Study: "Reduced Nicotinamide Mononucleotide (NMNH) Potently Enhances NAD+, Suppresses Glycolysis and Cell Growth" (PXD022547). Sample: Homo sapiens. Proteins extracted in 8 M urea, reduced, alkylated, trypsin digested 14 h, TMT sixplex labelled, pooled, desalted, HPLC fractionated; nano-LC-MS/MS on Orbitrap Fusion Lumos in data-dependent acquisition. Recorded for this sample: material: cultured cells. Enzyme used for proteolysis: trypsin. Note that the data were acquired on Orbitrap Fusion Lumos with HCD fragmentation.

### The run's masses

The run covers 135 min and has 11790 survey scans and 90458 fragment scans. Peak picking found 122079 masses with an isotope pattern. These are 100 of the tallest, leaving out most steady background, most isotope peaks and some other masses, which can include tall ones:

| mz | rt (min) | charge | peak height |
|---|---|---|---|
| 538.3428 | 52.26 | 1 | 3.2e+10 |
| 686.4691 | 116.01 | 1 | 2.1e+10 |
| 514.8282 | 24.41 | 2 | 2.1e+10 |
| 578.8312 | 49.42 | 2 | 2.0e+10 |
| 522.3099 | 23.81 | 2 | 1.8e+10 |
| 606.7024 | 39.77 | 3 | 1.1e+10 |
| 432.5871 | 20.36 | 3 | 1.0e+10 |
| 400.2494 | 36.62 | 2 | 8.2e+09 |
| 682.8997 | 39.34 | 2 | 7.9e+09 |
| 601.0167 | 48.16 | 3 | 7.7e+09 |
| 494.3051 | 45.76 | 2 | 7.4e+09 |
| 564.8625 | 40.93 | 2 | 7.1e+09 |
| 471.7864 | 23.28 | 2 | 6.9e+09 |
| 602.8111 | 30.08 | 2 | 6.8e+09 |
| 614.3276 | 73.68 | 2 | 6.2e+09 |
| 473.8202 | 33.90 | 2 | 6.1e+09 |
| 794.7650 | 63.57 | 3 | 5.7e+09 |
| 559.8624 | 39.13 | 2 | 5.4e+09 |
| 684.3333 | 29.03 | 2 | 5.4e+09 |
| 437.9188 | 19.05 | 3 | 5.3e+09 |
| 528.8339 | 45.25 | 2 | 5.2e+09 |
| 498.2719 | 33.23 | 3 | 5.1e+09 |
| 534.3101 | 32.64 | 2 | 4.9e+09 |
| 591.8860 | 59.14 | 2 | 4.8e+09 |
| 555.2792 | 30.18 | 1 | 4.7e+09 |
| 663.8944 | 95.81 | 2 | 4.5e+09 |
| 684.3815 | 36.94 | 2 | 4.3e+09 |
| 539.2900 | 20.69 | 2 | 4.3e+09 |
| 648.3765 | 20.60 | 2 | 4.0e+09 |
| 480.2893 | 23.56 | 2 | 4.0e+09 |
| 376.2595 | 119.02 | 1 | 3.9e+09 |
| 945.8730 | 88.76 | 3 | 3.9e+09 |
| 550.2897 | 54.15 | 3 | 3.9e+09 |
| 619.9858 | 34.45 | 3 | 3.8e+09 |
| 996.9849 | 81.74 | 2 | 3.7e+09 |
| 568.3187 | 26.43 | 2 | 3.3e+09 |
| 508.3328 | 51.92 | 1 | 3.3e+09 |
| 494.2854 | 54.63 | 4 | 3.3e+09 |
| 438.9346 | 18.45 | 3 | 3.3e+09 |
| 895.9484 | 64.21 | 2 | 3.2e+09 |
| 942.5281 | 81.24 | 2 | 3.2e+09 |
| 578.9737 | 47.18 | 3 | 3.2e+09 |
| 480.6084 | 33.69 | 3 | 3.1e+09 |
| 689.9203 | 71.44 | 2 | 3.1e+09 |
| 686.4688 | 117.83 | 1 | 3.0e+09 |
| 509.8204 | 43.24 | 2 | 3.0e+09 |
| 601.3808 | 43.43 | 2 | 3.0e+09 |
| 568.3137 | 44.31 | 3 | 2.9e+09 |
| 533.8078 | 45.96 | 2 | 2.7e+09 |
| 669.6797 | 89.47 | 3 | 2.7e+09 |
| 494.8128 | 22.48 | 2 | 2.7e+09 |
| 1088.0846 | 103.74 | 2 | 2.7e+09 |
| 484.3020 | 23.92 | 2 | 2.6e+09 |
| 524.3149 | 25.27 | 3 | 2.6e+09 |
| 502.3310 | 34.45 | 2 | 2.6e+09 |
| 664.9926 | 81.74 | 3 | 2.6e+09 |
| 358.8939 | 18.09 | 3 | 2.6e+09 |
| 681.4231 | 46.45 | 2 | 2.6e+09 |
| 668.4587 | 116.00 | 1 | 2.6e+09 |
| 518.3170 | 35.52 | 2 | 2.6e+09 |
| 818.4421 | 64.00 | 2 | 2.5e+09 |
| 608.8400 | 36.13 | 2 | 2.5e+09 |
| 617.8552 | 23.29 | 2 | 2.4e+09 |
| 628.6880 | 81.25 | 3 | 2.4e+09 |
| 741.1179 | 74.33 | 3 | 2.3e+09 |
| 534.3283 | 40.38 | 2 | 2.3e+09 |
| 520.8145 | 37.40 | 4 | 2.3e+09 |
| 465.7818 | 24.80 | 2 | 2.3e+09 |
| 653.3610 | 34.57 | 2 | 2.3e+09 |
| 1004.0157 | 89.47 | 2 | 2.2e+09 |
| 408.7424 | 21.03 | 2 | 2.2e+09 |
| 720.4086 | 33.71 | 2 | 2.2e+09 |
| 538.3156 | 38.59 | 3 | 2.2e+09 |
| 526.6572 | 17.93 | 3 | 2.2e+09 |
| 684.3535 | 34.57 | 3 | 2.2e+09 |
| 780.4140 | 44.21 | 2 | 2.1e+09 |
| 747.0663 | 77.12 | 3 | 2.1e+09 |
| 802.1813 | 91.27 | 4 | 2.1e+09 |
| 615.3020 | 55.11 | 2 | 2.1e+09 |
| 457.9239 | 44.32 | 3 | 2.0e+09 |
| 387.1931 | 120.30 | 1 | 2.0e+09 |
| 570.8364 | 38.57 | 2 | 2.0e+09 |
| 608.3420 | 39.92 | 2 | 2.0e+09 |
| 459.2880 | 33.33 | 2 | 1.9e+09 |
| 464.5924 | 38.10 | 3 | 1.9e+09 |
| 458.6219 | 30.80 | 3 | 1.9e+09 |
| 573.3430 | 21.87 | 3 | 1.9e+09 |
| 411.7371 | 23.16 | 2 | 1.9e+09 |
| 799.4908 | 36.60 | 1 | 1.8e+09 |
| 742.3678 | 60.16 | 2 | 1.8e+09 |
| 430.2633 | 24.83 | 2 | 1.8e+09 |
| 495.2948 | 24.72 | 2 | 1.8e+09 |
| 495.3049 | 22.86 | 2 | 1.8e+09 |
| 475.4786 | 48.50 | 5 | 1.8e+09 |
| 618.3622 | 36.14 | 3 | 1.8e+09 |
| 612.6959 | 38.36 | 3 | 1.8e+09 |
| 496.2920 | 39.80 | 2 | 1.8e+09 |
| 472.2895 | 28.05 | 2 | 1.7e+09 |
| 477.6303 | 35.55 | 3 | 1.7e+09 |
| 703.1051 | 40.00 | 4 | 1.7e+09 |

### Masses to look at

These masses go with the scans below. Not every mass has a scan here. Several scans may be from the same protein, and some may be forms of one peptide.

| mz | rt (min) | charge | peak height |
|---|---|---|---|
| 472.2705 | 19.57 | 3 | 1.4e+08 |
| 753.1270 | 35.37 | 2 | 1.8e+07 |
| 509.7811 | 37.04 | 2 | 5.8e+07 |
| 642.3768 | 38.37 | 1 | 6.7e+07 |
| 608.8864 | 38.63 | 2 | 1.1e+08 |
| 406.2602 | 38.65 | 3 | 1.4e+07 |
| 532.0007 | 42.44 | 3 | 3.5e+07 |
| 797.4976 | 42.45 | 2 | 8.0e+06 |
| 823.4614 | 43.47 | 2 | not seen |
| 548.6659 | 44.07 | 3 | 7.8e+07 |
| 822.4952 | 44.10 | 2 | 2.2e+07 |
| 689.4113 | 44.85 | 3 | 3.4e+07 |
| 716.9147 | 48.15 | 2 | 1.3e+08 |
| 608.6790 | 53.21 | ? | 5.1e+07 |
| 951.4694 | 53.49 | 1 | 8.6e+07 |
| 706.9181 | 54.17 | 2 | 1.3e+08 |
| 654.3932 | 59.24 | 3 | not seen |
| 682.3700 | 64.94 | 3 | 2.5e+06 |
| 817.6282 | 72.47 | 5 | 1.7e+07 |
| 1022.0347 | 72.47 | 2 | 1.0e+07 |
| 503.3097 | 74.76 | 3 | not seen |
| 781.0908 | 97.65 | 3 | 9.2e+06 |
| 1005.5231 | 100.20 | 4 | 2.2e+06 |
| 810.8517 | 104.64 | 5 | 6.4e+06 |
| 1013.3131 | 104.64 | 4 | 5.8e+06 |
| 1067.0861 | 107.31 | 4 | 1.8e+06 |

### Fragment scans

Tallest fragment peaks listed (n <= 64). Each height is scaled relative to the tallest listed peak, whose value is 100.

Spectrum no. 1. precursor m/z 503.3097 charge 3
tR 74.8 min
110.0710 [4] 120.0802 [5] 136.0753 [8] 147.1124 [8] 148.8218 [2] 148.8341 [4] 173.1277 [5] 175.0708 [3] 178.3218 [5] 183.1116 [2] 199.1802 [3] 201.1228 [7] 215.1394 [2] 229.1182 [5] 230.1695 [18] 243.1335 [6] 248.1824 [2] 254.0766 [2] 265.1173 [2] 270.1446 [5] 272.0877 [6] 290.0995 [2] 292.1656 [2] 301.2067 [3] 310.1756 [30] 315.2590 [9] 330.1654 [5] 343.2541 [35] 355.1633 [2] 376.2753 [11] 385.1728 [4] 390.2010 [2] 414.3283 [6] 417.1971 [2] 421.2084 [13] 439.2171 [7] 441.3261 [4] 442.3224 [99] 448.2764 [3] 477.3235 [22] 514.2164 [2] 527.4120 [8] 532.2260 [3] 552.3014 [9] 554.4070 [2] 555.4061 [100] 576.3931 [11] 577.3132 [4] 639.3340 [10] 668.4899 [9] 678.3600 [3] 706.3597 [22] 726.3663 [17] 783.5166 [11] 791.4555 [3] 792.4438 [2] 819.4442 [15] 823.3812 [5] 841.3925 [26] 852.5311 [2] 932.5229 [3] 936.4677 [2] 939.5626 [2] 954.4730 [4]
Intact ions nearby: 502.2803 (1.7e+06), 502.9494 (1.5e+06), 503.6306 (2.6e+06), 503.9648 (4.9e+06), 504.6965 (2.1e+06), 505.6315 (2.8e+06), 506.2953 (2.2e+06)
Candidate: [TMT6plex]-AFEELLVTK[TMT6plex] (secure, 99%)
Protein: snRNA-activating protein complex subunit 4 (SNAPC4, Q5SXM2)
Marked peaks: 120.08 is Imm-F | 230.17 is whole tag | 301.21 is b1 | 376.28 is y1 | 448.28 is b2 | 477.32 is y2 | 576.39 is y3 | 577.31 is b3 | 706.36 is b4 | 819.44 is b5 | 932.52 is b6

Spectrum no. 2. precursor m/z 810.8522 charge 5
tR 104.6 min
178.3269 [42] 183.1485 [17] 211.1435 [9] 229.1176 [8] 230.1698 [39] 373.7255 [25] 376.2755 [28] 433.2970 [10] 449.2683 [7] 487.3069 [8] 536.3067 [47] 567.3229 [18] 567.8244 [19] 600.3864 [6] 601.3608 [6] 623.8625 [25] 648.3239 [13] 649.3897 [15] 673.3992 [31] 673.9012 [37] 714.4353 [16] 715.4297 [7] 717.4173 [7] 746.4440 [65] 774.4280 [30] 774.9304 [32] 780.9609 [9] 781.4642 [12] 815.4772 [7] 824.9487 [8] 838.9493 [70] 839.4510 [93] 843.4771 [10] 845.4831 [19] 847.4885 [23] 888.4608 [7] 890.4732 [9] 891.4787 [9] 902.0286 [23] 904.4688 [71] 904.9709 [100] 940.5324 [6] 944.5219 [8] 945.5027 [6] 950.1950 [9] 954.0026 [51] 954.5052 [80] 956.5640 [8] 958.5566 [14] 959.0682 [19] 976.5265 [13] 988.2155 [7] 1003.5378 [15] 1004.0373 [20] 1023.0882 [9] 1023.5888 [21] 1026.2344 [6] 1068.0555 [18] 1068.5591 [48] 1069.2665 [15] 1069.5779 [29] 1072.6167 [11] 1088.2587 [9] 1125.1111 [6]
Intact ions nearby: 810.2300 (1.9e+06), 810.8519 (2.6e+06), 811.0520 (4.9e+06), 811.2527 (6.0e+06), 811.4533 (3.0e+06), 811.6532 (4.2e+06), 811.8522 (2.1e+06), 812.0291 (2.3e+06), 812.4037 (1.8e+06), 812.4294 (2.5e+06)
Candidate: [TMT6plex]-ATMDAGK[TMT6plex]LVSDEMVVELIEK[TMT6plex]NLETPLC[Carbamidomethyl]K[TMT6plex] (secure, 99%)
Protein: Adenylate kinase 2, mitochondrial (AK2, P54819)
Marked peaks: 183.15 is int(PL-CO) | 211.14 is int(PL) | 229.12 is int(VE) | 230.17 is whole tag | 373.73 is y4(2+) | 376.28 is y1 | 487.31 is int(EK[TMT6plex]) | 536.31 is y2 | 567.32 is b7(2+) | 567.82 is b7(2+) M+1 | 623.86 is b8(2+) | 648.32 is b4 | 649.39 is y3 | 673.40 is b9(2+) | 673.90 is b9(2+) M+1 | 714.44 is int(IEK[TMT6plex]N) | 746.44 is y4 | 774.43 is b11(2+) | 774.93 is b11(2+) M+1 | 780.96 is y9(2+) | 781.46 is y9(2+) M+1 | 838.95 is b12(2+) | 839.45 is b12(2+) M+1 | 845.48 is y10(2+) | 847.49 is y5 | 902.03 is y11(2+) | 904.47 is b13(2+) | 904.97 is b13(2+) M+1 | 954.00 is b14(2+) | 954.51 is b14(2+) M+1 | 976.53 is y6 | 1003.54 is b15(2+) | 1004.04 is b15(2+) M+1 | 1023.09 is y13(2+) | 1023.59 is y13(2+) M+1 | 1068.06 is b16(2+) | 1072.62 is y14(2+)

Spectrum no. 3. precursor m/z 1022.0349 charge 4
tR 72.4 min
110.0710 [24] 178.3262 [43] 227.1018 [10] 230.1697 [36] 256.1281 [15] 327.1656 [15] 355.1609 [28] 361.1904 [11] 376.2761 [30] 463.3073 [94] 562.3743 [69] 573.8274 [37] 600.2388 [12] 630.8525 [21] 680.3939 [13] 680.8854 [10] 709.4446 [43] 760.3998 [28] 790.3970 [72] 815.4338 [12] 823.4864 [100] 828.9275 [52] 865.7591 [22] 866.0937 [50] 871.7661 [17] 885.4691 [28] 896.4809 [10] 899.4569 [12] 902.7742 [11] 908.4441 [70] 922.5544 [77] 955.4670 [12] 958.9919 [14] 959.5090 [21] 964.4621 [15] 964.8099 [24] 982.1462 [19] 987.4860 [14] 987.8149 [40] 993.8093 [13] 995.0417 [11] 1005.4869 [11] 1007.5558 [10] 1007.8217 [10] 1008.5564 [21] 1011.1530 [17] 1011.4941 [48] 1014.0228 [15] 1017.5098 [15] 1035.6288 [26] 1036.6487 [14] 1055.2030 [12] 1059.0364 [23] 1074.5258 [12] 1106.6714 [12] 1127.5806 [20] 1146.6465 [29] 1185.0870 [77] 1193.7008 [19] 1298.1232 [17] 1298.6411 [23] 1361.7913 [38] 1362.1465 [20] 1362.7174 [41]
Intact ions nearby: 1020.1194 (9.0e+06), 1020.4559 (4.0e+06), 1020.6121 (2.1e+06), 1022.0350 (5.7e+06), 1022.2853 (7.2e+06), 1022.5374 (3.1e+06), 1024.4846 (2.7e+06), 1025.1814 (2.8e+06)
Candidate: [TMT6plex]-K[TMT6plex]QGSATDNVC[Carbamidomethyl]HLFAEHDPEQPASAIVNFVSK[TMT6plex] via the M+1 peak (secure, 99%)
Protein: Tensin-3 (TNS3, Q68CZ2)
Marked peaks: 110.07 is Imm-H | 227.10 is int(PE) | 230.17 is whole tag | 256.13 is int(PAS) | 327.17 is int(PASA) | 355.16 is int(PEQ) | 376.28 is y1 | 463.31 is y2 | 562.37 is y3 | 573.83 is b7(2+) | 630.85 is b8(2+) | 680.39 is b9(2+) | 709.44 is y4 | 760.40 is b10(2+) | 790.40 is b17(3+) | 823.49 is y5 | 828.93 is b11(2+) | 865.76 is b19(3+) | 866.09 is b19(3+) M+1 | 885.47 is b12(2+) | 908.44 is b20(3+) | 922.55 is y6 | 958.99 is b13(2+) | 964.46 is b22(3+) | 1017.51 is precursor-NH3(4+) | 1035.63 is y7 | 1059.04 is b15(2+) | 1106.67 is y8 | 1127.58 is b16(2+) | 1146.65 is b7 | 1185.09 is b17(2+) | 1193.70 is y9 | 1298.12 is b19(2+) | 1361.79 is y11 | 1362.15 is b20(2+)

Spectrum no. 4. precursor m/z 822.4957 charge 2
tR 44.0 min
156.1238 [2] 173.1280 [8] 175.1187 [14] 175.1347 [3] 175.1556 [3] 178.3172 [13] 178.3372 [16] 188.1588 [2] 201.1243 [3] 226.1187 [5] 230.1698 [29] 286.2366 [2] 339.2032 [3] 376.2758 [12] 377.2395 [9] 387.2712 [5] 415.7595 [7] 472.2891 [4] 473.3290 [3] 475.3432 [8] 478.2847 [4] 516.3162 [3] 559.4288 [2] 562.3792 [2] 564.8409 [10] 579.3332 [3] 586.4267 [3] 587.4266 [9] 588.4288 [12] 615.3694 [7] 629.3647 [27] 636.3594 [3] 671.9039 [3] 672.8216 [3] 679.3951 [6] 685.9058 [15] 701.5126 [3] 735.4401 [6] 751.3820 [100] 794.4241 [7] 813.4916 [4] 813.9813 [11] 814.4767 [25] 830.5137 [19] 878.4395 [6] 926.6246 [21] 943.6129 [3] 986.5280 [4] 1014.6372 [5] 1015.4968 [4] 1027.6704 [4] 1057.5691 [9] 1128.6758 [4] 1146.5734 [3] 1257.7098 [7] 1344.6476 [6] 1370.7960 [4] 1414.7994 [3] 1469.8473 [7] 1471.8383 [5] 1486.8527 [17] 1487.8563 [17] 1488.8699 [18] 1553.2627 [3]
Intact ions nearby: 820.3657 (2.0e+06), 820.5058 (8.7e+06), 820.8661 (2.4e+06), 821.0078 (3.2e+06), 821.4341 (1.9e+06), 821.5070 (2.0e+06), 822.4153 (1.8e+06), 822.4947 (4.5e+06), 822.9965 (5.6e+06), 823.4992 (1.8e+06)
Candidate: [TMT6plex]-K[TMT6plex]AGDLANELVR (secure, 99%)
Protein: Tensin-3 (TNS3, Q68CZ2)
Marked peaks: 175.12 is y1 | 230.17 is whole tag | 387.27 is y3 | 516.32 is y4 | 559.43 is a1 | 564.84 is b7(2+) | 587.43 is b1 | 629.36 is b8(2+) | 685.91 is b9(2+) | 735.44 is b10(2+) | 813.49 is precursor-H2O(2+) | 813.98 is precursor-NH3(2+) | 814.48 is y7 | 830.51 is b4 | 986.53 is y9 | 1014.64 is b6 | 1057.57 is y10 | 1128.68 is b7 | 1257.71 is b8 | 1370.80 is b9

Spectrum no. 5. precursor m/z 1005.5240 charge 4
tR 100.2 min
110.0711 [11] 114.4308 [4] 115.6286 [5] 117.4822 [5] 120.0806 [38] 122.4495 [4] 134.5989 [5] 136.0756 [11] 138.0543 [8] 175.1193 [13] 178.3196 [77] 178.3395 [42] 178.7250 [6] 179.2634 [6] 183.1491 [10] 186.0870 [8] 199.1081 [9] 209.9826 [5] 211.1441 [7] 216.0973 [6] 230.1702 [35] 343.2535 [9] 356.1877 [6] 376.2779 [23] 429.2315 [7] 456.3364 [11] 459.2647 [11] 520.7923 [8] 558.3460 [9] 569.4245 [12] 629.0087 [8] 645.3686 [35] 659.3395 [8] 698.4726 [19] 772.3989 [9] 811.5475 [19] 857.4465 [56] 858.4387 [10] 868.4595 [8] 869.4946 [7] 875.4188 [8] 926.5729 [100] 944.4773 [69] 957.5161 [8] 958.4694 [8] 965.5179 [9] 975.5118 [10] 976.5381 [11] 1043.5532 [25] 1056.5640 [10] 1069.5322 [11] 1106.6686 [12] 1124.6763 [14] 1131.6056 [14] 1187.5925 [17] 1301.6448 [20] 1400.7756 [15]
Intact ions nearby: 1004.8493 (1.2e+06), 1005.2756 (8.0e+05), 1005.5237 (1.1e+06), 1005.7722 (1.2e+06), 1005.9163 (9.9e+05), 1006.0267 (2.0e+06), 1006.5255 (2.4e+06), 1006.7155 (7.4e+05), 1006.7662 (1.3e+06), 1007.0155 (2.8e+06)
Candidate: [TMT6plex]-LILELDPTFEPIPTHMNALGSQANGSVSPDSVGGGLR (secure, 99%)
Protein: Tensin-3 (TNS3, Q68CZ2)
Marked peaks: 110.07 is Imm-H | 120.08 is Imm-F | 175.12 is y1 | 183.15 is int(PI-CO) | 186.09 is int(NA) | 199.11 is int(PT) | 211.14 is int(PI) | 216.10 is int(SQ) | 230.17 is whole tag | 343.25 is b1 | 429.23 is y9(2+) | 456.34 is b2 | 459.26 is y5 | 558.35 is y6 | 569.42 is b3 | 645.37 is y7 | 698.47 is b4 | 811.55 is b5 | 857.45 is y9 | 926.57 is b6 | 944.48 is y10 | 1043.55 is y11 | 1106.67 is b8-H2O | 1124.68 is b8 | 1131.61 is b18(2+) | 1187.59 is y13 | 1301.64 is y14 | 1400.78 is b10

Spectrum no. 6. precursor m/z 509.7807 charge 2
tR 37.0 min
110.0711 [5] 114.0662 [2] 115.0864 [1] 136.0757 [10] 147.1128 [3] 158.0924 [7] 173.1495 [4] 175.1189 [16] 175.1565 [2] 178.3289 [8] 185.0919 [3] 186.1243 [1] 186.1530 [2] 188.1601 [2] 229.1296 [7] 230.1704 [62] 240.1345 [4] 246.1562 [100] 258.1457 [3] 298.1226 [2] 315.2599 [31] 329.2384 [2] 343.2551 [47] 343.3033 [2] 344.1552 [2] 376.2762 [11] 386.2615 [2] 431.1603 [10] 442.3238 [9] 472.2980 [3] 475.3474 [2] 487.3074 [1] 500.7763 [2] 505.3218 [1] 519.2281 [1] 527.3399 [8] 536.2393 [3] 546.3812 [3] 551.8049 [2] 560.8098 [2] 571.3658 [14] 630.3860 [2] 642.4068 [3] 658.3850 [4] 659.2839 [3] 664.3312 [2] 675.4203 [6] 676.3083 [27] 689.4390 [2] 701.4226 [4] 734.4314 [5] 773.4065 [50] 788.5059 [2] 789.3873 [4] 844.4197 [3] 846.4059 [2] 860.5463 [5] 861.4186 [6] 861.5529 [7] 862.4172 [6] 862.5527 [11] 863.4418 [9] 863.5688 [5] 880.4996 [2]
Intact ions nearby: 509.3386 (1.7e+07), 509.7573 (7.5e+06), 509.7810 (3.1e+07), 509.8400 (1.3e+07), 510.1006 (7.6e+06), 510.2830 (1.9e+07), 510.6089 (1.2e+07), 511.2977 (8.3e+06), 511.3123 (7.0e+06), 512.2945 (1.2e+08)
Candidate: [TMT6plex]-LPSMDAR (secure, 98%)
Protein: Roundabout homolog 1 (ROBO1, Q9Y6N7)
Marked peaks: 158.09 is y1-NH3 | 175.12 is y1 | 185.09 is int(PS) | 229.13 is y2-NH3 | 230.17 is whole tag | 246.16 is y2 | 315.26 is a1 | 343.26 is b1 | 344.16 is y3-NH3 | 431.16 is int(PSMD) | 500.78 is precursor-H2O(2+) | 527.34 is b3 | 630.39 is a4 | 658.39 is b4 | 659.28 is y6-NH3 | 676.31 is y6 | 773.41 is b5

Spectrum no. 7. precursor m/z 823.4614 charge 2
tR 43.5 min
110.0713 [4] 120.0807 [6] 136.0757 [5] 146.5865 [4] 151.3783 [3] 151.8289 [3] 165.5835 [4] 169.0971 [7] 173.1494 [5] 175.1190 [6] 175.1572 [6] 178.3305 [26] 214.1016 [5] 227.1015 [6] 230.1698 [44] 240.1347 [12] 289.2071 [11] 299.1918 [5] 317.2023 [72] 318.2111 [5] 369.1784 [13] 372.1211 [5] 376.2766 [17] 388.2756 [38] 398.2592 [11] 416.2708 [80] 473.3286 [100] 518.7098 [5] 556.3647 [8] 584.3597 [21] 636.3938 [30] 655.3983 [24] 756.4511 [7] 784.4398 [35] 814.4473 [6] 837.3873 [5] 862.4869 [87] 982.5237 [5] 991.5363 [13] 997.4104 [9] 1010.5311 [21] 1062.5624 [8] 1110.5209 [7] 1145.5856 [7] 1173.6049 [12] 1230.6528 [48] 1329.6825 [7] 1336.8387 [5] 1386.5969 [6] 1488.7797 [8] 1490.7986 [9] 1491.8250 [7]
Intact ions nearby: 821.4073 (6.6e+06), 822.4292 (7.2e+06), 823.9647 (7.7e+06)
Candidate: [TMT6plex]-SVPAAEPEYPK[TMT6plex] (secure, 99%)
Protein: Adenylate kinase 2, mitochondrial (AK2, P54819)
Marked peaks: 136.08 is Imm-Y | 169.10 is int(PA) | 227.10 is int(EP) | 230.17 is whole tag | 240.13 is int(PAA) | 289.21 is a1 | 317.20 is b1 | 369.18 is int(PAAE) | 376.28 is y1 | 388.28 is a2 | 398.26 is b2-H2O | 416.27 is b2 | 473.33 is y2 | 556.36 is a4 | 584.36 is b4 | 636.39 is y3 | 655.40 is b5 | 784.44 is b6 | 862.49 is y5 | 991.54 is y6 | 1010.53 is b8 | 1062.56 is y7 | 1173.60 is b9 | 1230.65 is y9

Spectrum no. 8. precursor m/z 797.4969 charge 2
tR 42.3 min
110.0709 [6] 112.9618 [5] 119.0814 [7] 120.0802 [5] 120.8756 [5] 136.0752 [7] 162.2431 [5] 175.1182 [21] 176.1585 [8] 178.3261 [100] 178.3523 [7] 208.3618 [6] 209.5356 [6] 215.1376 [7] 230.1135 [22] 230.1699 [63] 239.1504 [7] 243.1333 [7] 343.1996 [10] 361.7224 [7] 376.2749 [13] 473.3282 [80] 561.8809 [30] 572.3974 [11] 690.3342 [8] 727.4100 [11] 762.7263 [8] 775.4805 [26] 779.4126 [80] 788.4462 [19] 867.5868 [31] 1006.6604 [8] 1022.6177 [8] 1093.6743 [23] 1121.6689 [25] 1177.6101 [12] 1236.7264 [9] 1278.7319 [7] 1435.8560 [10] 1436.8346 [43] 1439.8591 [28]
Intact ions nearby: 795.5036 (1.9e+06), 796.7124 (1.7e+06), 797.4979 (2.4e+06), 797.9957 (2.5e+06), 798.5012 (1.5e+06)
Candidate: TQLEVRPVVVPK[TMT6plex] (secure, 99%)
Protein: Roundabout homolog 1 (ROBO1, Q9Y6N7)
Marked peaks: 230.11 is b2 | 230.17 is whole tag | 343.20 is b3 | 376.27 is y1 | 473.33 is y2 | 561.88 is y8(2+) | 572.40 is y3 | 727.41 is b6 | 867.59 is y6 | 1006.66 is y7-NH3 | 1093.67 is a10 | 1121.67 is b10

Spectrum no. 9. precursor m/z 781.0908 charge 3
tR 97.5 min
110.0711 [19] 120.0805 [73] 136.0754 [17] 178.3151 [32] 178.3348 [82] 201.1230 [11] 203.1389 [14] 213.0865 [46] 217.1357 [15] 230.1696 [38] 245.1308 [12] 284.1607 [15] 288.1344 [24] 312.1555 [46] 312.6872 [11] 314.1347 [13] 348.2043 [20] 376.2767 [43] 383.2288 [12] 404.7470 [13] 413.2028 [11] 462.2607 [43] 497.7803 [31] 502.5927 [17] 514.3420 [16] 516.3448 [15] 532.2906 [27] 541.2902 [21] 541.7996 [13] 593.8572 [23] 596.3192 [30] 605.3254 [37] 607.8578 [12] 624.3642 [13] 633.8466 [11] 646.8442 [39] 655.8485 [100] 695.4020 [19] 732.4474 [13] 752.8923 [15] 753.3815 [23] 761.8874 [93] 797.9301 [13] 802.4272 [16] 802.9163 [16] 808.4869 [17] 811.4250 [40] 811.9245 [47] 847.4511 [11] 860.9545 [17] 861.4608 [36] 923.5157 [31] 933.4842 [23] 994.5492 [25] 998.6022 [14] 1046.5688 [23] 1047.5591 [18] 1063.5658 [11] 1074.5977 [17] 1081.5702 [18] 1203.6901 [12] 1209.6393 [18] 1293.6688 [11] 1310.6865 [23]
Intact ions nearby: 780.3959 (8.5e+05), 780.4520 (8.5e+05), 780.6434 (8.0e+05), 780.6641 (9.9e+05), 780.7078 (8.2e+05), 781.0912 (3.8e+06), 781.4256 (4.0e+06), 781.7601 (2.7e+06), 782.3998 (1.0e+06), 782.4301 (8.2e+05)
Candidate: [TMT6plex]-GIHSAIDASQTPDVVFASILA (secure, 99%)
Protein: Adenylate kinase 2, mitochondrial (AK2, P54819)
Marked peaks: 110.07 is Imm-H | 120.08 is Imm-F | 201.12 is int(SI) | 203.14 is y2 | 213.09 is int(PD) | 230.17 is whole tag | 312.16 is int(PDV) | 312.69 is b4(2+) | 314.13 is int(TPD) | 348.20 is b5(2+) | 404.75 is b6(2+) | 413.20 is int(TPDV) | 462.26 is b7(2+) | 497.78 is b8(2+) | 532.29 is b9-H2O(2+) | 541.29 is b9(2+) | 596.32 is b10-H2O(2+) | 605.33 is b10(2+) | 624.36 is b4 | 646.84 is b11-H2O(2+) | 655.85 is b11(2+) | 695.40 is b5 | 753.38 is b13-NH3(2+) | 761.89 is b13(2+) | 808.49 is b6 | 811.43 is b14(2+) | 811.92 is b14(2+) M+1 | 860.95 is b15(2+) | 861.46 is b15(2+) M+1 | 923.52 is b7 | 994.55 is b8 | 1063.57 is b9-H2O | 1209.64 is b10 | 1293.67 is b11-NH3 | 1310.69 is b11

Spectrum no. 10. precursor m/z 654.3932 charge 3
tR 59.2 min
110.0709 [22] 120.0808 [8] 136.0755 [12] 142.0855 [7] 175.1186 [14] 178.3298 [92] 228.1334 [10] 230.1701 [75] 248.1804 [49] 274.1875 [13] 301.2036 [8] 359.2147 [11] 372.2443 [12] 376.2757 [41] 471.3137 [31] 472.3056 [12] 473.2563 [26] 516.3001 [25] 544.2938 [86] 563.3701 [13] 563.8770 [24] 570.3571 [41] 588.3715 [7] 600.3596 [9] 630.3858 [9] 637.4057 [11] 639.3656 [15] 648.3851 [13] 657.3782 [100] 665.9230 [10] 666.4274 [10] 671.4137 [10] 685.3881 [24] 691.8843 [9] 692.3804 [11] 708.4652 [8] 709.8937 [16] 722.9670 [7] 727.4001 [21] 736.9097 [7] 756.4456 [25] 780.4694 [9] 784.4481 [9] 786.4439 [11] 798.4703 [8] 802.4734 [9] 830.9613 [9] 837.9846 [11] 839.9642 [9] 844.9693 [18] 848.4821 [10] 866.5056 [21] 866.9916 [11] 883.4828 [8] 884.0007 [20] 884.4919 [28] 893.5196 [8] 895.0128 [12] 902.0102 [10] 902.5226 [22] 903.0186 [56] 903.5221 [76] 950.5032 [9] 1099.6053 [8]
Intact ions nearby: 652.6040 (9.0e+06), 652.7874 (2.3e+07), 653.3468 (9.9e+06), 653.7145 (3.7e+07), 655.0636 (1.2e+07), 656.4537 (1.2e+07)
Candidate: [TMT6plex]-ELQWALEK[TMT6plex]EK[TMT6plex] (probable, 90%)
Protein: A-kinase anchor protein 9 (AKAP9, Q99996)
Marked peaks: 230.17 is whole tag | 359.21 is b1 | 376.28 is y1 | 472.31 is b2 | 588.37 is y6(2+) | 600.36 is b3 | 648.39 is precursor-H2O(3+) | 784.45 is b9-H2O(2+) | 786.44 is b4 | 1099.61 is b7

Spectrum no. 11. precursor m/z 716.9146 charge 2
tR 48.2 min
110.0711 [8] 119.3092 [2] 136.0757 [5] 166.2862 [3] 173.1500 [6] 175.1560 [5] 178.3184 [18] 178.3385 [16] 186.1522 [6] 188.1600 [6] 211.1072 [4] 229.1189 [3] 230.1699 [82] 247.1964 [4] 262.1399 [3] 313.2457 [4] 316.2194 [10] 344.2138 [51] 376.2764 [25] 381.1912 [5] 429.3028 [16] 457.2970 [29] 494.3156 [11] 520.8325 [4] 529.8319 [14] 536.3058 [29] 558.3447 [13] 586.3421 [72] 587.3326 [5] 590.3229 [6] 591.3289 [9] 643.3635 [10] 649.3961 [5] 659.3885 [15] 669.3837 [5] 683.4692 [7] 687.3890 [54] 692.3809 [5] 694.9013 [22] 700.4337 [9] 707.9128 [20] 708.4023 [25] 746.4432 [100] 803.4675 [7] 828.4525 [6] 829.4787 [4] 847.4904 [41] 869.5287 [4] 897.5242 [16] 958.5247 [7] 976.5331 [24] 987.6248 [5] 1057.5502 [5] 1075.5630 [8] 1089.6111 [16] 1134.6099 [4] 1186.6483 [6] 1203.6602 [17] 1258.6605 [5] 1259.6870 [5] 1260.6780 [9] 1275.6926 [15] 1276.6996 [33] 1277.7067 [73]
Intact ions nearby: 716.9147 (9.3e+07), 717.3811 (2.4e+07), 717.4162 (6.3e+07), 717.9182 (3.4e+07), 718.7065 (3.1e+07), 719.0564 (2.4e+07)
Compared with scan 2, this peptide measures about 2617.41 Da lighter. Recurring here: that scan's y1, y2, y3, y4, y5 and y6.
Candidate: [TMT6plex]-NLETPLC[Carbamidomethyl]K[TMT6plex] (secure, 99%)
Protein: Adenylate kinase 2, mitochondrial (AK2, P54819)
Marked peaks: 230.17 is whole tag | 316.22 is a1 | 344.21 is b1 | 376.28 is y1 | 429.30 is a2 | 457.30 is b2 | 536.31 is y2 | 558.34 is a3 | 586.34 is b3 | 649.40 is y3 | 659.39 is a4 | 669.38 is b4-H2O | 687.39 is b4 | 707.91 is precursor-H2O(2+) | 708.40 is precursor-NH3(2+) | 746.44 is y4 | 829.48 is y5-H2O | 847.49 is y5 | 869.53 is a6 | 897.52 is b6 | 958.52 is y6-H2O | 976.53 is y6 | 1057.55 is b7 | 1089.61 is y7

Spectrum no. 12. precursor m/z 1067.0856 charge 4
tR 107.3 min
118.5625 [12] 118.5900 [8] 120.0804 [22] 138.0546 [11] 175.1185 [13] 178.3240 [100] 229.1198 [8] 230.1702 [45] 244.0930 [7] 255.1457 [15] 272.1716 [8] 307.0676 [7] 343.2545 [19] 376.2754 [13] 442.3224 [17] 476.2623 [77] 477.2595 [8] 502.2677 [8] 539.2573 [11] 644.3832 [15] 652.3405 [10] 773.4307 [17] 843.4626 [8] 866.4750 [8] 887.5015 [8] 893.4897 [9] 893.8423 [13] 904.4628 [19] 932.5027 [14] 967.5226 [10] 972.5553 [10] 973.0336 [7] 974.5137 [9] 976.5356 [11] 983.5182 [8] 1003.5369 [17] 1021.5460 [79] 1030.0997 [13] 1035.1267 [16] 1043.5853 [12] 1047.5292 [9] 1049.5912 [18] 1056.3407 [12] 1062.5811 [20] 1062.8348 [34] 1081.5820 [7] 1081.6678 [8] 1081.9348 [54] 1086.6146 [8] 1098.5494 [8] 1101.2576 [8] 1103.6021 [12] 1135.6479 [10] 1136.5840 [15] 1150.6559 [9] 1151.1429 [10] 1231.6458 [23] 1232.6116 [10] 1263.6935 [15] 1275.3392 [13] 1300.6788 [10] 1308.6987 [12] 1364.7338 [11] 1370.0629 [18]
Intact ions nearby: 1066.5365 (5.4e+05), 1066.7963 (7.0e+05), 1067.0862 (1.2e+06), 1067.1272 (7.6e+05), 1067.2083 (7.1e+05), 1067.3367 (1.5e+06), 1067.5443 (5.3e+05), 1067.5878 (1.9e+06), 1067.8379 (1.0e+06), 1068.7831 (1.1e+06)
Candidate: [TMT6plex]-LVSDEMVVELIEK[TMT6plex]NLETPLC[Carbamidomethyl]K[TMT6plex]N[Deamidated]GFLLDGFPR via the M+1 peak (probable, 90%)
Protein: Adenylate kinase 2, mitochondrial (AK2, P54819)
Marked peaks: 120.08 is Imm-F | 175.12 is y1 | 229.12 is int(VE) | 230.17 is whole tag | 255.15 is y2-NH3 | 272.17 is y2 | 343.25 is b1 | 442.32 is b2 | 476.26 is y4 | 502.27 is y9-H2O(2+) | 644.38 is b4 | 773.43 is b5 | 843.46 is int(PLC[Carbamidomethyl]K[TMT6plex]N[Deamidated]) | 893.49 is y19(3+) | 904.46 is b6 | 932.50 is y14(2+) | 972.56 is b13(2+) | 974.51 is y15-NH3(2+) | 1003.54 is b7 | 1021.55 is y9 | 1043.59 is b21(3+) | 1062.58 is precursor-NH3(4+) | 1062.83 is precursor-NH3(4+) M+1 | 1081.93 is b22(3+) | 1136.58 is y10 | 1150.66 is b16(2+) | 1231.65 is b9 | 1263.69 is b27(3+)

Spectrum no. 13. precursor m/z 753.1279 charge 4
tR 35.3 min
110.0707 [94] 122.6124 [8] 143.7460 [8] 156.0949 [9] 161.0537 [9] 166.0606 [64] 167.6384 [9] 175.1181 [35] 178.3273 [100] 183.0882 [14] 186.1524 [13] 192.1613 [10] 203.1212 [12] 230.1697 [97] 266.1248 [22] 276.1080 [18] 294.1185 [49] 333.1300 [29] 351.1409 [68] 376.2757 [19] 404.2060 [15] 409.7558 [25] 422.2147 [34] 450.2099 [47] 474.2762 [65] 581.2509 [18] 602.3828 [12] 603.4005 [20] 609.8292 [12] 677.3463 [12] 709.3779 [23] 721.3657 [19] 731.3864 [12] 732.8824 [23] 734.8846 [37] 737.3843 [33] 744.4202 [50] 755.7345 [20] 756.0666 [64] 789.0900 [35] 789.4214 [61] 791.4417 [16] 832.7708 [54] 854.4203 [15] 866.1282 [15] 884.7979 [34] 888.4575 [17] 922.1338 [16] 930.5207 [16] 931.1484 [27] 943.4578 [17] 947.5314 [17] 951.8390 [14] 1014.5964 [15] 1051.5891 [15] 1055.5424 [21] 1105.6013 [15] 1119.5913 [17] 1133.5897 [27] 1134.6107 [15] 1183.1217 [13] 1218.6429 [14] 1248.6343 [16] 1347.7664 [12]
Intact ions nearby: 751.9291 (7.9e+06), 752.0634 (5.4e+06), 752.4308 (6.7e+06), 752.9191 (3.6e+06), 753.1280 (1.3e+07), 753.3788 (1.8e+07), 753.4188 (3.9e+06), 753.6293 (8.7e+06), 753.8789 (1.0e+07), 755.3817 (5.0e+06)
Candidate: not identified

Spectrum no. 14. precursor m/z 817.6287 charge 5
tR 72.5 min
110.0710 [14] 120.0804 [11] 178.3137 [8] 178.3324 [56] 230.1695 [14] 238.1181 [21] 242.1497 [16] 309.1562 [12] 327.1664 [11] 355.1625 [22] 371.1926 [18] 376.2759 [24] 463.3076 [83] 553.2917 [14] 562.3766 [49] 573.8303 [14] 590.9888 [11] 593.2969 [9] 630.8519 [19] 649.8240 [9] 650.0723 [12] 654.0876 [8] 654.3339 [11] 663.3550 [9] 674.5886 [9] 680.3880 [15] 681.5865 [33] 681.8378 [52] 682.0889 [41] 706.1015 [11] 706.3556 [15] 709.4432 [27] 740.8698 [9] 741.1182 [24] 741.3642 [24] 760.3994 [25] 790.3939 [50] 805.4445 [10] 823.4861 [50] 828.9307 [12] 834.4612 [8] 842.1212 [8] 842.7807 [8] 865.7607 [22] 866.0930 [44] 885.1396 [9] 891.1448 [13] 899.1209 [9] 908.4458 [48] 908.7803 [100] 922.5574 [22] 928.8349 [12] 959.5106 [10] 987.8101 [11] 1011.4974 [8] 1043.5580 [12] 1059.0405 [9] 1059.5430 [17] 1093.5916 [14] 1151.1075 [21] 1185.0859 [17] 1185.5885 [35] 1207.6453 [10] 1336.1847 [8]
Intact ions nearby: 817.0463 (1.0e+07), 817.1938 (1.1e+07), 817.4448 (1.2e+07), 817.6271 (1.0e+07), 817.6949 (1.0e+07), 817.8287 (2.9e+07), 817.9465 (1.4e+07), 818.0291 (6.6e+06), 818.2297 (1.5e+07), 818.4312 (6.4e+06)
Candidate: [TMT6plex]-K[TMT6plex]QGSATDNVC[Carbamidomethyl]HLFAEHDPEQPASAIVNFVSK[TMT6plex] (secure, 98%)
Protein: Tensin-3 (TNS3, Q68CZ2)
Marked peaks: 110.07 is Imm-H | 120.08 is Imm-F | 230.17 is whole tag | 327.17 is int(PASA) | 355.16 is int(PEQ) | 376.28 is y1 | 463.31 is y2 | 562.38 is y3 | 573.83 is b7(2+) | 630.85 is b8(2+) | 663.36 is b14(3+) | 680.39 is b9(2+) | 709.44 is y4 | 760.40 is b10(2+) | 790.39 is b17(3+) | 823.49 is y5 | 828.93 is b11(2+) | 865.76 is b19(3+) | 866.09 is b19(3+) M+1 | 908.45 is b20(3+) | 908.78 is b20(3+) M+1 | 922.56 is y6 | 1059.04 is b15(2+) | 1059.54 is b15(2+) M+1 | 1185.09 is b17(2+) | 1185.59 is b17(2+) M+1

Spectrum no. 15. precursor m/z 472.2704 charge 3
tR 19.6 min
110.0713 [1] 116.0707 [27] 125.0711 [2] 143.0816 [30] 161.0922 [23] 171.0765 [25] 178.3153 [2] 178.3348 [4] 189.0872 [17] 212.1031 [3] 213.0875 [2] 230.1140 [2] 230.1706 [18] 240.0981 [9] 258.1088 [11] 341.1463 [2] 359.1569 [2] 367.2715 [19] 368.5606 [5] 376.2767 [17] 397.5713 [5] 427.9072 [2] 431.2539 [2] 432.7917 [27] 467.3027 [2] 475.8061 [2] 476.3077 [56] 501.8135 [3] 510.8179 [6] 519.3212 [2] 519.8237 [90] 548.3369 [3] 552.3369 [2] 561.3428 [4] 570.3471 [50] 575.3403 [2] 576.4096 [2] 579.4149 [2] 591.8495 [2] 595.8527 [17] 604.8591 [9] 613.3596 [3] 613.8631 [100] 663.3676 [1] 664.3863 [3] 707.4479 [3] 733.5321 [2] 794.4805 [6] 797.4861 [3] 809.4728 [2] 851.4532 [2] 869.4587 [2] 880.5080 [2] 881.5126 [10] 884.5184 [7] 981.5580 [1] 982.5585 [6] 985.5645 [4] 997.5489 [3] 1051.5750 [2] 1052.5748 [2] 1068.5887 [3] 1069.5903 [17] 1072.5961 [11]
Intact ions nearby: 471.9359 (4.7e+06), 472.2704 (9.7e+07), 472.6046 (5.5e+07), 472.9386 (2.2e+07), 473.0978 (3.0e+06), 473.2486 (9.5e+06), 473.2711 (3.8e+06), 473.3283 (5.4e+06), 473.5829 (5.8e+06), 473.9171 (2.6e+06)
Candidate: no peptide assigned

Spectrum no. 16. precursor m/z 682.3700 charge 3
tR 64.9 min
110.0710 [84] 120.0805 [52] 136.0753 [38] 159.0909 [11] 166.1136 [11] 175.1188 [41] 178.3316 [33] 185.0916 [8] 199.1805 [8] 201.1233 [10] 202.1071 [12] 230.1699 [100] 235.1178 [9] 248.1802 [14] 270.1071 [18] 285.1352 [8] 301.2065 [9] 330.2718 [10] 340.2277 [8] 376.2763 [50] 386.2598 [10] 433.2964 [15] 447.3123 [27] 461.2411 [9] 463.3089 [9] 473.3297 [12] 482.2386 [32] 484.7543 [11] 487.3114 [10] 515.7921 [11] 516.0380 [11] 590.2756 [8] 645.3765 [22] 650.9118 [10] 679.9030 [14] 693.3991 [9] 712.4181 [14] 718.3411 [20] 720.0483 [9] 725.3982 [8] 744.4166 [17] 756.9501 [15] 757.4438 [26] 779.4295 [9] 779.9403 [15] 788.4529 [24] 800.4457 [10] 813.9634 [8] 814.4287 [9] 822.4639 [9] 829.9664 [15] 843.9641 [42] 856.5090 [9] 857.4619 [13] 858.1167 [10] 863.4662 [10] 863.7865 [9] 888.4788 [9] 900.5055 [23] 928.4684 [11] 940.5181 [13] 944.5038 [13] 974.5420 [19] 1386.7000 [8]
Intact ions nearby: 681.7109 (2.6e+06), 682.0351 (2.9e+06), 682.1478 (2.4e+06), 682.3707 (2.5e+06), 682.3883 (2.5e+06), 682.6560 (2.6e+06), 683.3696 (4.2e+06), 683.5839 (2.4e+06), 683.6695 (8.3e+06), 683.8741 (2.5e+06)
Candidate: no reliable match

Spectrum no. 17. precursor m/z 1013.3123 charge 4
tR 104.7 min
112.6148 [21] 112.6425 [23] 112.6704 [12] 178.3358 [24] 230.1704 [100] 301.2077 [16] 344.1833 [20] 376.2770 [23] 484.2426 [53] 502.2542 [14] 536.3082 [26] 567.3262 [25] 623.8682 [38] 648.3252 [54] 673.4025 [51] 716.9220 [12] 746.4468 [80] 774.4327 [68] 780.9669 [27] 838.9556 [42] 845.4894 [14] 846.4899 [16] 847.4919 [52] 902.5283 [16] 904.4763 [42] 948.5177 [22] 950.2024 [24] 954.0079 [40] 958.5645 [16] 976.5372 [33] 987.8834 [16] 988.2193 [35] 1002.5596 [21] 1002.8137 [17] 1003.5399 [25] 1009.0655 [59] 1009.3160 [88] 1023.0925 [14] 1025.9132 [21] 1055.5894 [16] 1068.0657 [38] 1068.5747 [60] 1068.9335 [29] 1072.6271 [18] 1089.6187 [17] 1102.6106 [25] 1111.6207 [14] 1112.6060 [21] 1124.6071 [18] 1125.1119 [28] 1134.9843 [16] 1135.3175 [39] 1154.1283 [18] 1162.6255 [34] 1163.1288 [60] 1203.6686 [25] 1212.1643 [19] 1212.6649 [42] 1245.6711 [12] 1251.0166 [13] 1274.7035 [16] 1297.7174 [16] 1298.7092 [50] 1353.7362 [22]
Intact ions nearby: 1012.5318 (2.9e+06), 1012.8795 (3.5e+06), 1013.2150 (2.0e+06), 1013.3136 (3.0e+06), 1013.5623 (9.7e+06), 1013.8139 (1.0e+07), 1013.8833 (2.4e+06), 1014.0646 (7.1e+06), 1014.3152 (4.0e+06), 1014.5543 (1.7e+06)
Same neutral mass as scan 2, at another charge and at about the same time. The peaks in common include that scan's y2, y4, y5, y6, y9(2+), y10(2+), y13(2+) and y14(2+).
Candidate: [TMT6plex]-ATMDAGK[TMT6plex]LVSDEMVVELIEK[TMT6plex]NLETPLC[Carbamidomethyl]K[TMT6plex] (secure, 99%)
Protein: Adenylate kinase 2, mitochondrial (AK2, P54819)
Marked peaks: 230.17 is whole tag | 301.21 is b1 | 344.18 is int(LET) | 376.28 is y1 | 536.31 is y2 | 567.33 is b7(2+) | 623.87 is b8(2+) | 648.33 is b4 | 673.40 is b9(2+) | 716.92 is b10(2+) | 746.45 is y4 | 774.43 is b11(2+) | 780.97 is y9(2+) | 838.96 is b12(2+) | 845.49 is y10(2+) | 847.49 is y5 | 904.48 is b13(2+) | 954.01 is b14(2+) | 958.56 is y12(2+) | 976.54 is y6 | 987.88 is b21(3+) | 988.22 is b21(3+) M+1 | 1003.54 is b15(2+) | 1009.07 is precursor-NH3(4+) | 1009.32 is precursor-NH3(4+) M+1 | 1023.09 is y13(2+) | 1068.07 is b16(2+) | 1068.57 is b16(2+) M+1 | 1072.63 is y14(2+) | 1089.62 is y7 | 1124.61 is b17(2+) | 1125.11 is b17(2+) M+1 | 1134.98 is y24(3+) | 1135.32 is y24(3+) M+1 | 1203.67 is y8 | 1245.67 is b19(2+)

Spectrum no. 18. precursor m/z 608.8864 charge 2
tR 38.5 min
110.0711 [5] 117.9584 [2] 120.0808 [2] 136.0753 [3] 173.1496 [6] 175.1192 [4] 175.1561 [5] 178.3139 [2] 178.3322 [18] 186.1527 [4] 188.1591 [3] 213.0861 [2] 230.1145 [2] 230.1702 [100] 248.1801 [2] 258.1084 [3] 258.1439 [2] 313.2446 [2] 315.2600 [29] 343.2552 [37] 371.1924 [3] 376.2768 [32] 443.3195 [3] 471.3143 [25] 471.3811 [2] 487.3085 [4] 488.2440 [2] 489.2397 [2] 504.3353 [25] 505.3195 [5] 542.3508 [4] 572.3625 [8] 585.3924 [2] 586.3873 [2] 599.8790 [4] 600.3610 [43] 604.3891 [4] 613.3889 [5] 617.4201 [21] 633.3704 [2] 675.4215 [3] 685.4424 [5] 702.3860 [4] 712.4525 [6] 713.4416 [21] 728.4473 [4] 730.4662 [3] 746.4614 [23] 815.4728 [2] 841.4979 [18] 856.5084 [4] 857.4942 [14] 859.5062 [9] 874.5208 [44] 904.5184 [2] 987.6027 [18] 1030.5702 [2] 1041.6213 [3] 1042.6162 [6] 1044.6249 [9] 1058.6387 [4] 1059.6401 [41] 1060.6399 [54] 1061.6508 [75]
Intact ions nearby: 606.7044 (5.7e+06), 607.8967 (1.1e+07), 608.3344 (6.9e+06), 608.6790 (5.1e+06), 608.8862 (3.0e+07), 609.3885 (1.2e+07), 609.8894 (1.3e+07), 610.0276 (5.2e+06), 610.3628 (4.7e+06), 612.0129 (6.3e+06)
Candidate: [TMT6plex]-LQAAVEK[TMT6plex] (secure, 99%)
Protein: A-kinase anchor protein 9 (AKAP9, Q99996) (or a close relative)
Marked peaks: 230.17 is whole tag | 315.26 is a1 | 343.26 is b1 | 371.19 is int(AAVE) | 376.28 is y1 | 443.32 is a2 | 471.31 is b2 | 487.31 is y2-H2O | 505.32 is y2 | 542.35 is b3 | 585.39 is a4 | 599.88 is precursor-H2O(2+) | 604.39 is y3 | 613.39 is b4 | 675.42 is y4 | 712.45 is b5 | 728.45 is y5-H2O | 746.46 is y5 | 841.50 is b6 | 856.51 is y6-H2O | 857.49 is y6-NH3 | 874.52 is y6

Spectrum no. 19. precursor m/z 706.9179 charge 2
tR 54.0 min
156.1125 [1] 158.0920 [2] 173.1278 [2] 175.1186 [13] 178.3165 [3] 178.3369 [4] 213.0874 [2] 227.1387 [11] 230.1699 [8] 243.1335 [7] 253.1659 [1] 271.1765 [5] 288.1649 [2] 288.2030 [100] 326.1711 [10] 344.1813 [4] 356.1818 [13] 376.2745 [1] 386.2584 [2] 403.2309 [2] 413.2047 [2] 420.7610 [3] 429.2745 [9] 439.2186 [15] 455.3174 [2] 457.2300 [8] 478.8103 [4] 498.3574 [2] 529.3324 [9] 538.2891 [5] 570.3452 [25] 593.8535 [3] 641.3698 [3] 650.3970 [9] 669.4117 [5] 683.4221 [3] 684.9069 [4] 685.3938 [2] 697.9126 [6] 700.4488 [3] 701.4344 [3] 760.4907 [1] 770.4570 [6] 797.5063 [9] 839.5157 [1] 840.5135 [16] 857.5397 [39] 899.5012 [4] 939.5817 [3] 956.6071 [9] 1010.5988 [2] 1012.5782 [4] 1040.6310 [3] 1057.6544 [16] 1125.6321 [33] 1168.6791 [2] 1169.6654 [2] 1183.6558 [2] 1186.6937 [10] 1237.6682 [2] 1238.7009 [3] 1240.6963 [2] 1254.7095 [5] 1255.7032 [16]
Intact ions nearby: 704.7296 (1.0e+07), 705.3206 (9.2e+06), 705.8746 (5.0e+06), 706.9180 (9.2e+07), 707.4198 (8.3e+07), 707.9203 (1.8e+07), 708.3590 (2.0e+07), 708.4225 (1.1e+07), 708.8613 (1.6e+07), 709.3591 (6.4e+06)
Candidate: [Acetyl]-ALETVPK[TMT6plex]DLR (secure, 99%)
Protein: Transcription elongation factor SPT4 (SUPT4H1, P63272)
Marked peaks: 158.09 is y1-NH3 | 175.12 is y1 | 227.14 is b2 | 230.17 is whole tag | 243.13 is int(LE) | 271.18 is y2-NH3 | 288.20 is y2 | 326.17 is int(LET-H2O) | 344.18 is int(LET) | 356.18 is b3 | 403.23 is y3 | 420.76 is y5-NH3(2+) | 429.27 is y5(2+) | 439.22 is b4-H2O | 455.32 is int(PK[TMT6plex]) | 457.23 is b4 | 478.81 is y6(2+) | 529.33 is y7(2+) | 538.29 is b5-H2O | 570.35 is int(PK[TMT6plex]D) | 593.85 is y8(2+) | 650.40 is y9(2+) | 669.41 is int(VPK[TMT6plex]D) | 697.91 is precursor-H2O(2+) | 760.49 is y4 | 840.51 is y5-NH3 | 857.54 is y5 | 939.58 is y6-NH3 | 956.61 is y6 | 1010.60 is b7 | 1040.63 is y7-NH3 | 1057.65 is y7 | 1125.63 is b8 | 1168.68 is y8-H2O | 1169.67 is y8-NH3 | 1186.69 is y8

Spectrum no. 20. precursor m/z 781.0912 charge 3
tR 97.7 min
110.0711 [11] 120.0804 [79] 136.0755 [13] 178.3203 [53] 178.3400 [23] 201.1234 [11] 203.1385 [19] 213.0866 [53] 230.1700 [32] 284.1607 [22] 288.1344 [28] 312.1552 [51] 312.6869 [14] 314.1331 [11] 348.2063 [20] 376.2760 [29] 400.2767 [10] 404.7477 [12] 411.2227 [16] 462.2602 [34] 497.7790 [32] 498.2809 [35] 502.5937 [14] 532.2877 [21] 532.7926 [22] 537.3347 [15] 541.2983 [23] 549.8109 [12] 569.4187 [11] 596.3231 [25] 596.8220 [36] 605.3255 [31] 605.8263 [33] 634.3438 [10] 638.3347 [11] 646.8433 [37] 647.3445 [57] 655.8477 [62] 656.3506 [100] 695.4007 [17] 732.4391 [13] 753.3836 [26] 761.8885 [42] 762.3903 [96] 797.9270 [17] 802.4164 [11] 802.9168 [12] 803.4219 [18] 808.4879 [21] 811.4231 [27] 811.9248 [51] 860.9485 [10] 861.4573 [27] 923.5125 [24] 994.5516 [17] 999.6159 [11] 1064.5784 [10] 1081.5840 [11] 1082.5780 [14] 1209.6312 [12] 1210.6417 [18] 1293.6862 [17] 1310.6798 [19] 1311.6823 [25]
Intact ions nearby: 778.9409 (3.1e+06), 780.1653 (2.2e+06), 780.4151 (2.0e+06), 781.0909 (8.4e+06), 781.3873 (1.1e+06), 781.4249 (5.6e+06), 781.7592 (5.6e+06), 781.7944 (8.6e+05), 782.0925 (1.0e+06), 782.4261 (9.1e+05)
The same precursor as scan 9 and at about the same time. The peaks in common include that scan's b10, b10(2+), b11, b11(2+), b13(2+), b14(2+), b15(2+) and y2.
Candidate: [TMT6plex]-GIHSAIDASQTPDVVFASILA (secure, 99%)
Protein: Adenylate kinase 2, mitochondrial (AK2, P54819)
Marked peaks: 110.07 is Imm-H | 120.08 is Imm-F | 201.12 is int(SI) | 203.14 is y2 | 213.09 is int(PD) | 230.17 is whole tag | 312.16 is int(PDV) | 312.69 is b4(2+) | 314.13 is int(TPD) | 348.21 is b5(2+) | 400.28 is b2 | 404.75 is b6(2+) | 411.22 is int(PDVV) | 462.26 is b7(2+) | 497.78 is b8(2+) | 498.28 is b8(2+) M+1 | 532.29 is b9-H2O(2+) | 532.79 is b9-H2O(2+) M+1 | 537.33 is b3 | 541.30 is b9(2+) | 596.32 is b10-H2O(2+) | 596.82 is b10-H2O(2+) M+1 | 605.33 is b10(2+) | 605.83 is b10(2+) M+1 | 646.84 is b11-H2O(2+) | 647.34 is b11-H2O(2+) M+1 | 655.85 is b11(2+) | 695.40 is b5 | 761.89 is b13(2+) | 802.42 is b14-H2O(2+) | 802.92 is b14-NH3(2+) | 803.42 is b14-NH3(2+) M+1 | 808.49 is b6 | 811.42 is b14(2+) | 811.92 is b14(2+) M+1 | 860.95 is b15(2+) | 923.51 is b7 | 994.55 is b8 | 1081.58 is b9 | 1082.58 is b9 M+1 | 1209.63 is b10 | 1310.68 is b11 | 1311.68 is b11 M+1

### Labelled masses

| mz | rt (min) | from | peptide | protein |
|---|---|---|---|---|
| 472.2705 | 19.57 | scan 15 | unlabelled | - |
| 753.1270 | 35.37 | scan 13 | unlabelled | - |
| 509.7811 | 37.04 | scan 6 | [TMT6plex]-LPSMDAR | ROBO1 |
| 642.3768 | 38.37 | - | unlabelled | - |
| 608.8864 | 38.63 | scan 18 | [TMT6plex]-LQAAVEK[TMT6plex] | AKAP9 (or a close relative) |
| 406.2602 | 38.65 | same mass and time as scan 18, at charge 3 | [TMT6plex]-LQAAVEK[TMT6plex] | AKAP9 (or a close relative) |
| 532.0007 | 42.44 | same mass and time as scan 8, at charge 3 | TQLEVRPVVVPK[TMT6plex] | ROBO1 |
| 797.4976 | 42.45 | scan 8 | TQLEVRPVVVPK[TMT6plex] | ROBO1 |
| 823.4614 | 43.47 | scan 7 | [TMT6plex]-SVPAAEPEYPK[TMT6plex] | AK2 |
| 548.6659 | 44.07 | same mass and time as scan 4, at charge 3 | [TMT6plex]-K[TMT6plex]AGDLANELVR | TNS3 |
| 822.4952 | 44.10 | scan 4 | [TMT6plex]-K[TMT6plex]AGDLANELVR | TNS3 |
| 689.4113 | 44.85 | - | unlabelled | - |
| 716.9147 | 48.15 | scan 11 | [TMT6plex]-NLETPLC[Carbamidomethyl]K[TMT6plex] | AK2 |
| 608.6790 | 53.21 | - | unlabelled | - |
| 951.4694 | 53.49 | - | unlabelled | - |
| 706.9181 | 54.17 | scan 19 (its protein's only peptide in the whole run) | [Acetyl]-ALETVPK[TMT6plex]DLR | SUPT4H1 (rests on one peptide) |
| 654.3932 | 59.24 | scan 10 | [TMT6plex]-ELQWALEK[TMT6plex]EK[TMT6plex] | AKAP9 |
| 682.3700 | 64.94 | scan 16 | unlabelled | - |
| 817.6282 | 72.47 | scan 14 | [TMT6plex]-K[TMT6plex]QGSATDNVC[Carbamidomethyl]HLFAEHDPEQPASAIVNFVSK[TMT6plex] | TNS3 |
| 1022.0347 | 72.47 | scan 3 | [TMT6plex]-K[TMT6plex]QGSATDNVC[Carbamidomethyl]HLFAEHDPEQPASAIVNFVSK[TMT6plex] via the M+1 peak | TNS3 |
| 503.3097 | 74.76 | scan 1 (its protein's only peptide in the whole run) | [TMT6plex]-AFEELLVTK[TMT6plex] | SNAPC4 (rests on one peptide) |
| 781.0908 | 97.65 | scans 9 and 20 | [TMT6plex]-GIHSAIDASQTPDVVFASILA | AK2 |
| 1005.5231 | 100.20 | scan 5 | [TMT6plex]-LILELDPTFEPIPTHMNALGSQANGSVSPDSVGGGLR | TNS3 |
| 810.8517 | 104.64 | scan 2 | [TMT6plex]-ATMDAGK[TMT6plex]LVSDEMVVELIEK[TMT6plex]NLETPLC[Carbamidomethyl]K[TMT6plex] | AK2 |
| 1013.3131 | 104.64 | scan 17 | [TMT6plex]-ATMDAGK[TMT6plex]LVSDEMVVELIEK[TMT6plex]NLETPLC[Carbamidomethyl]K[TMT6plex] | AK2 |
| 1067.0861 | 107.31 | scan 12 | [TMT6plex]-LVSDEMVVELIEK[TMT6plex]NLETPLC[Carbamidomethyl]K[TMT6plex]N[Deamidated]GFLLDGFPR via the M+1 peak | AK2 |

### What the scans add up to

- Scans 2, 7, 9, 11, 12, 17 and 20: 5 peptides of Adenylate kinase 2, mitochondrial (AK2, P54819). These scans cover residues 4-14, 66-103 and 205-225 of its 239 residues.
- Scans 3, 4, 5 and 14: 3 peptides of Tensin-3 (TNS3, Q68CZ2). These scans cover residues 705-741, 1225-1235 and 1406-1436 of its 1445 residues.
- Scans 6 and 8: 2 peptides of Roundabout homolog 1 (ROBO1, Q9Y6N7). These scans cover residues 1499-1517 of its 1651 residues.
- Scans 10 and 18: 2 peptides of A-kinase anchor protein 9 (AKAP9, Q99996). These scans cover residues 1850-1856 and 3219-3228 of its 3907 residues. 1 of the peptides could also come from a close relative.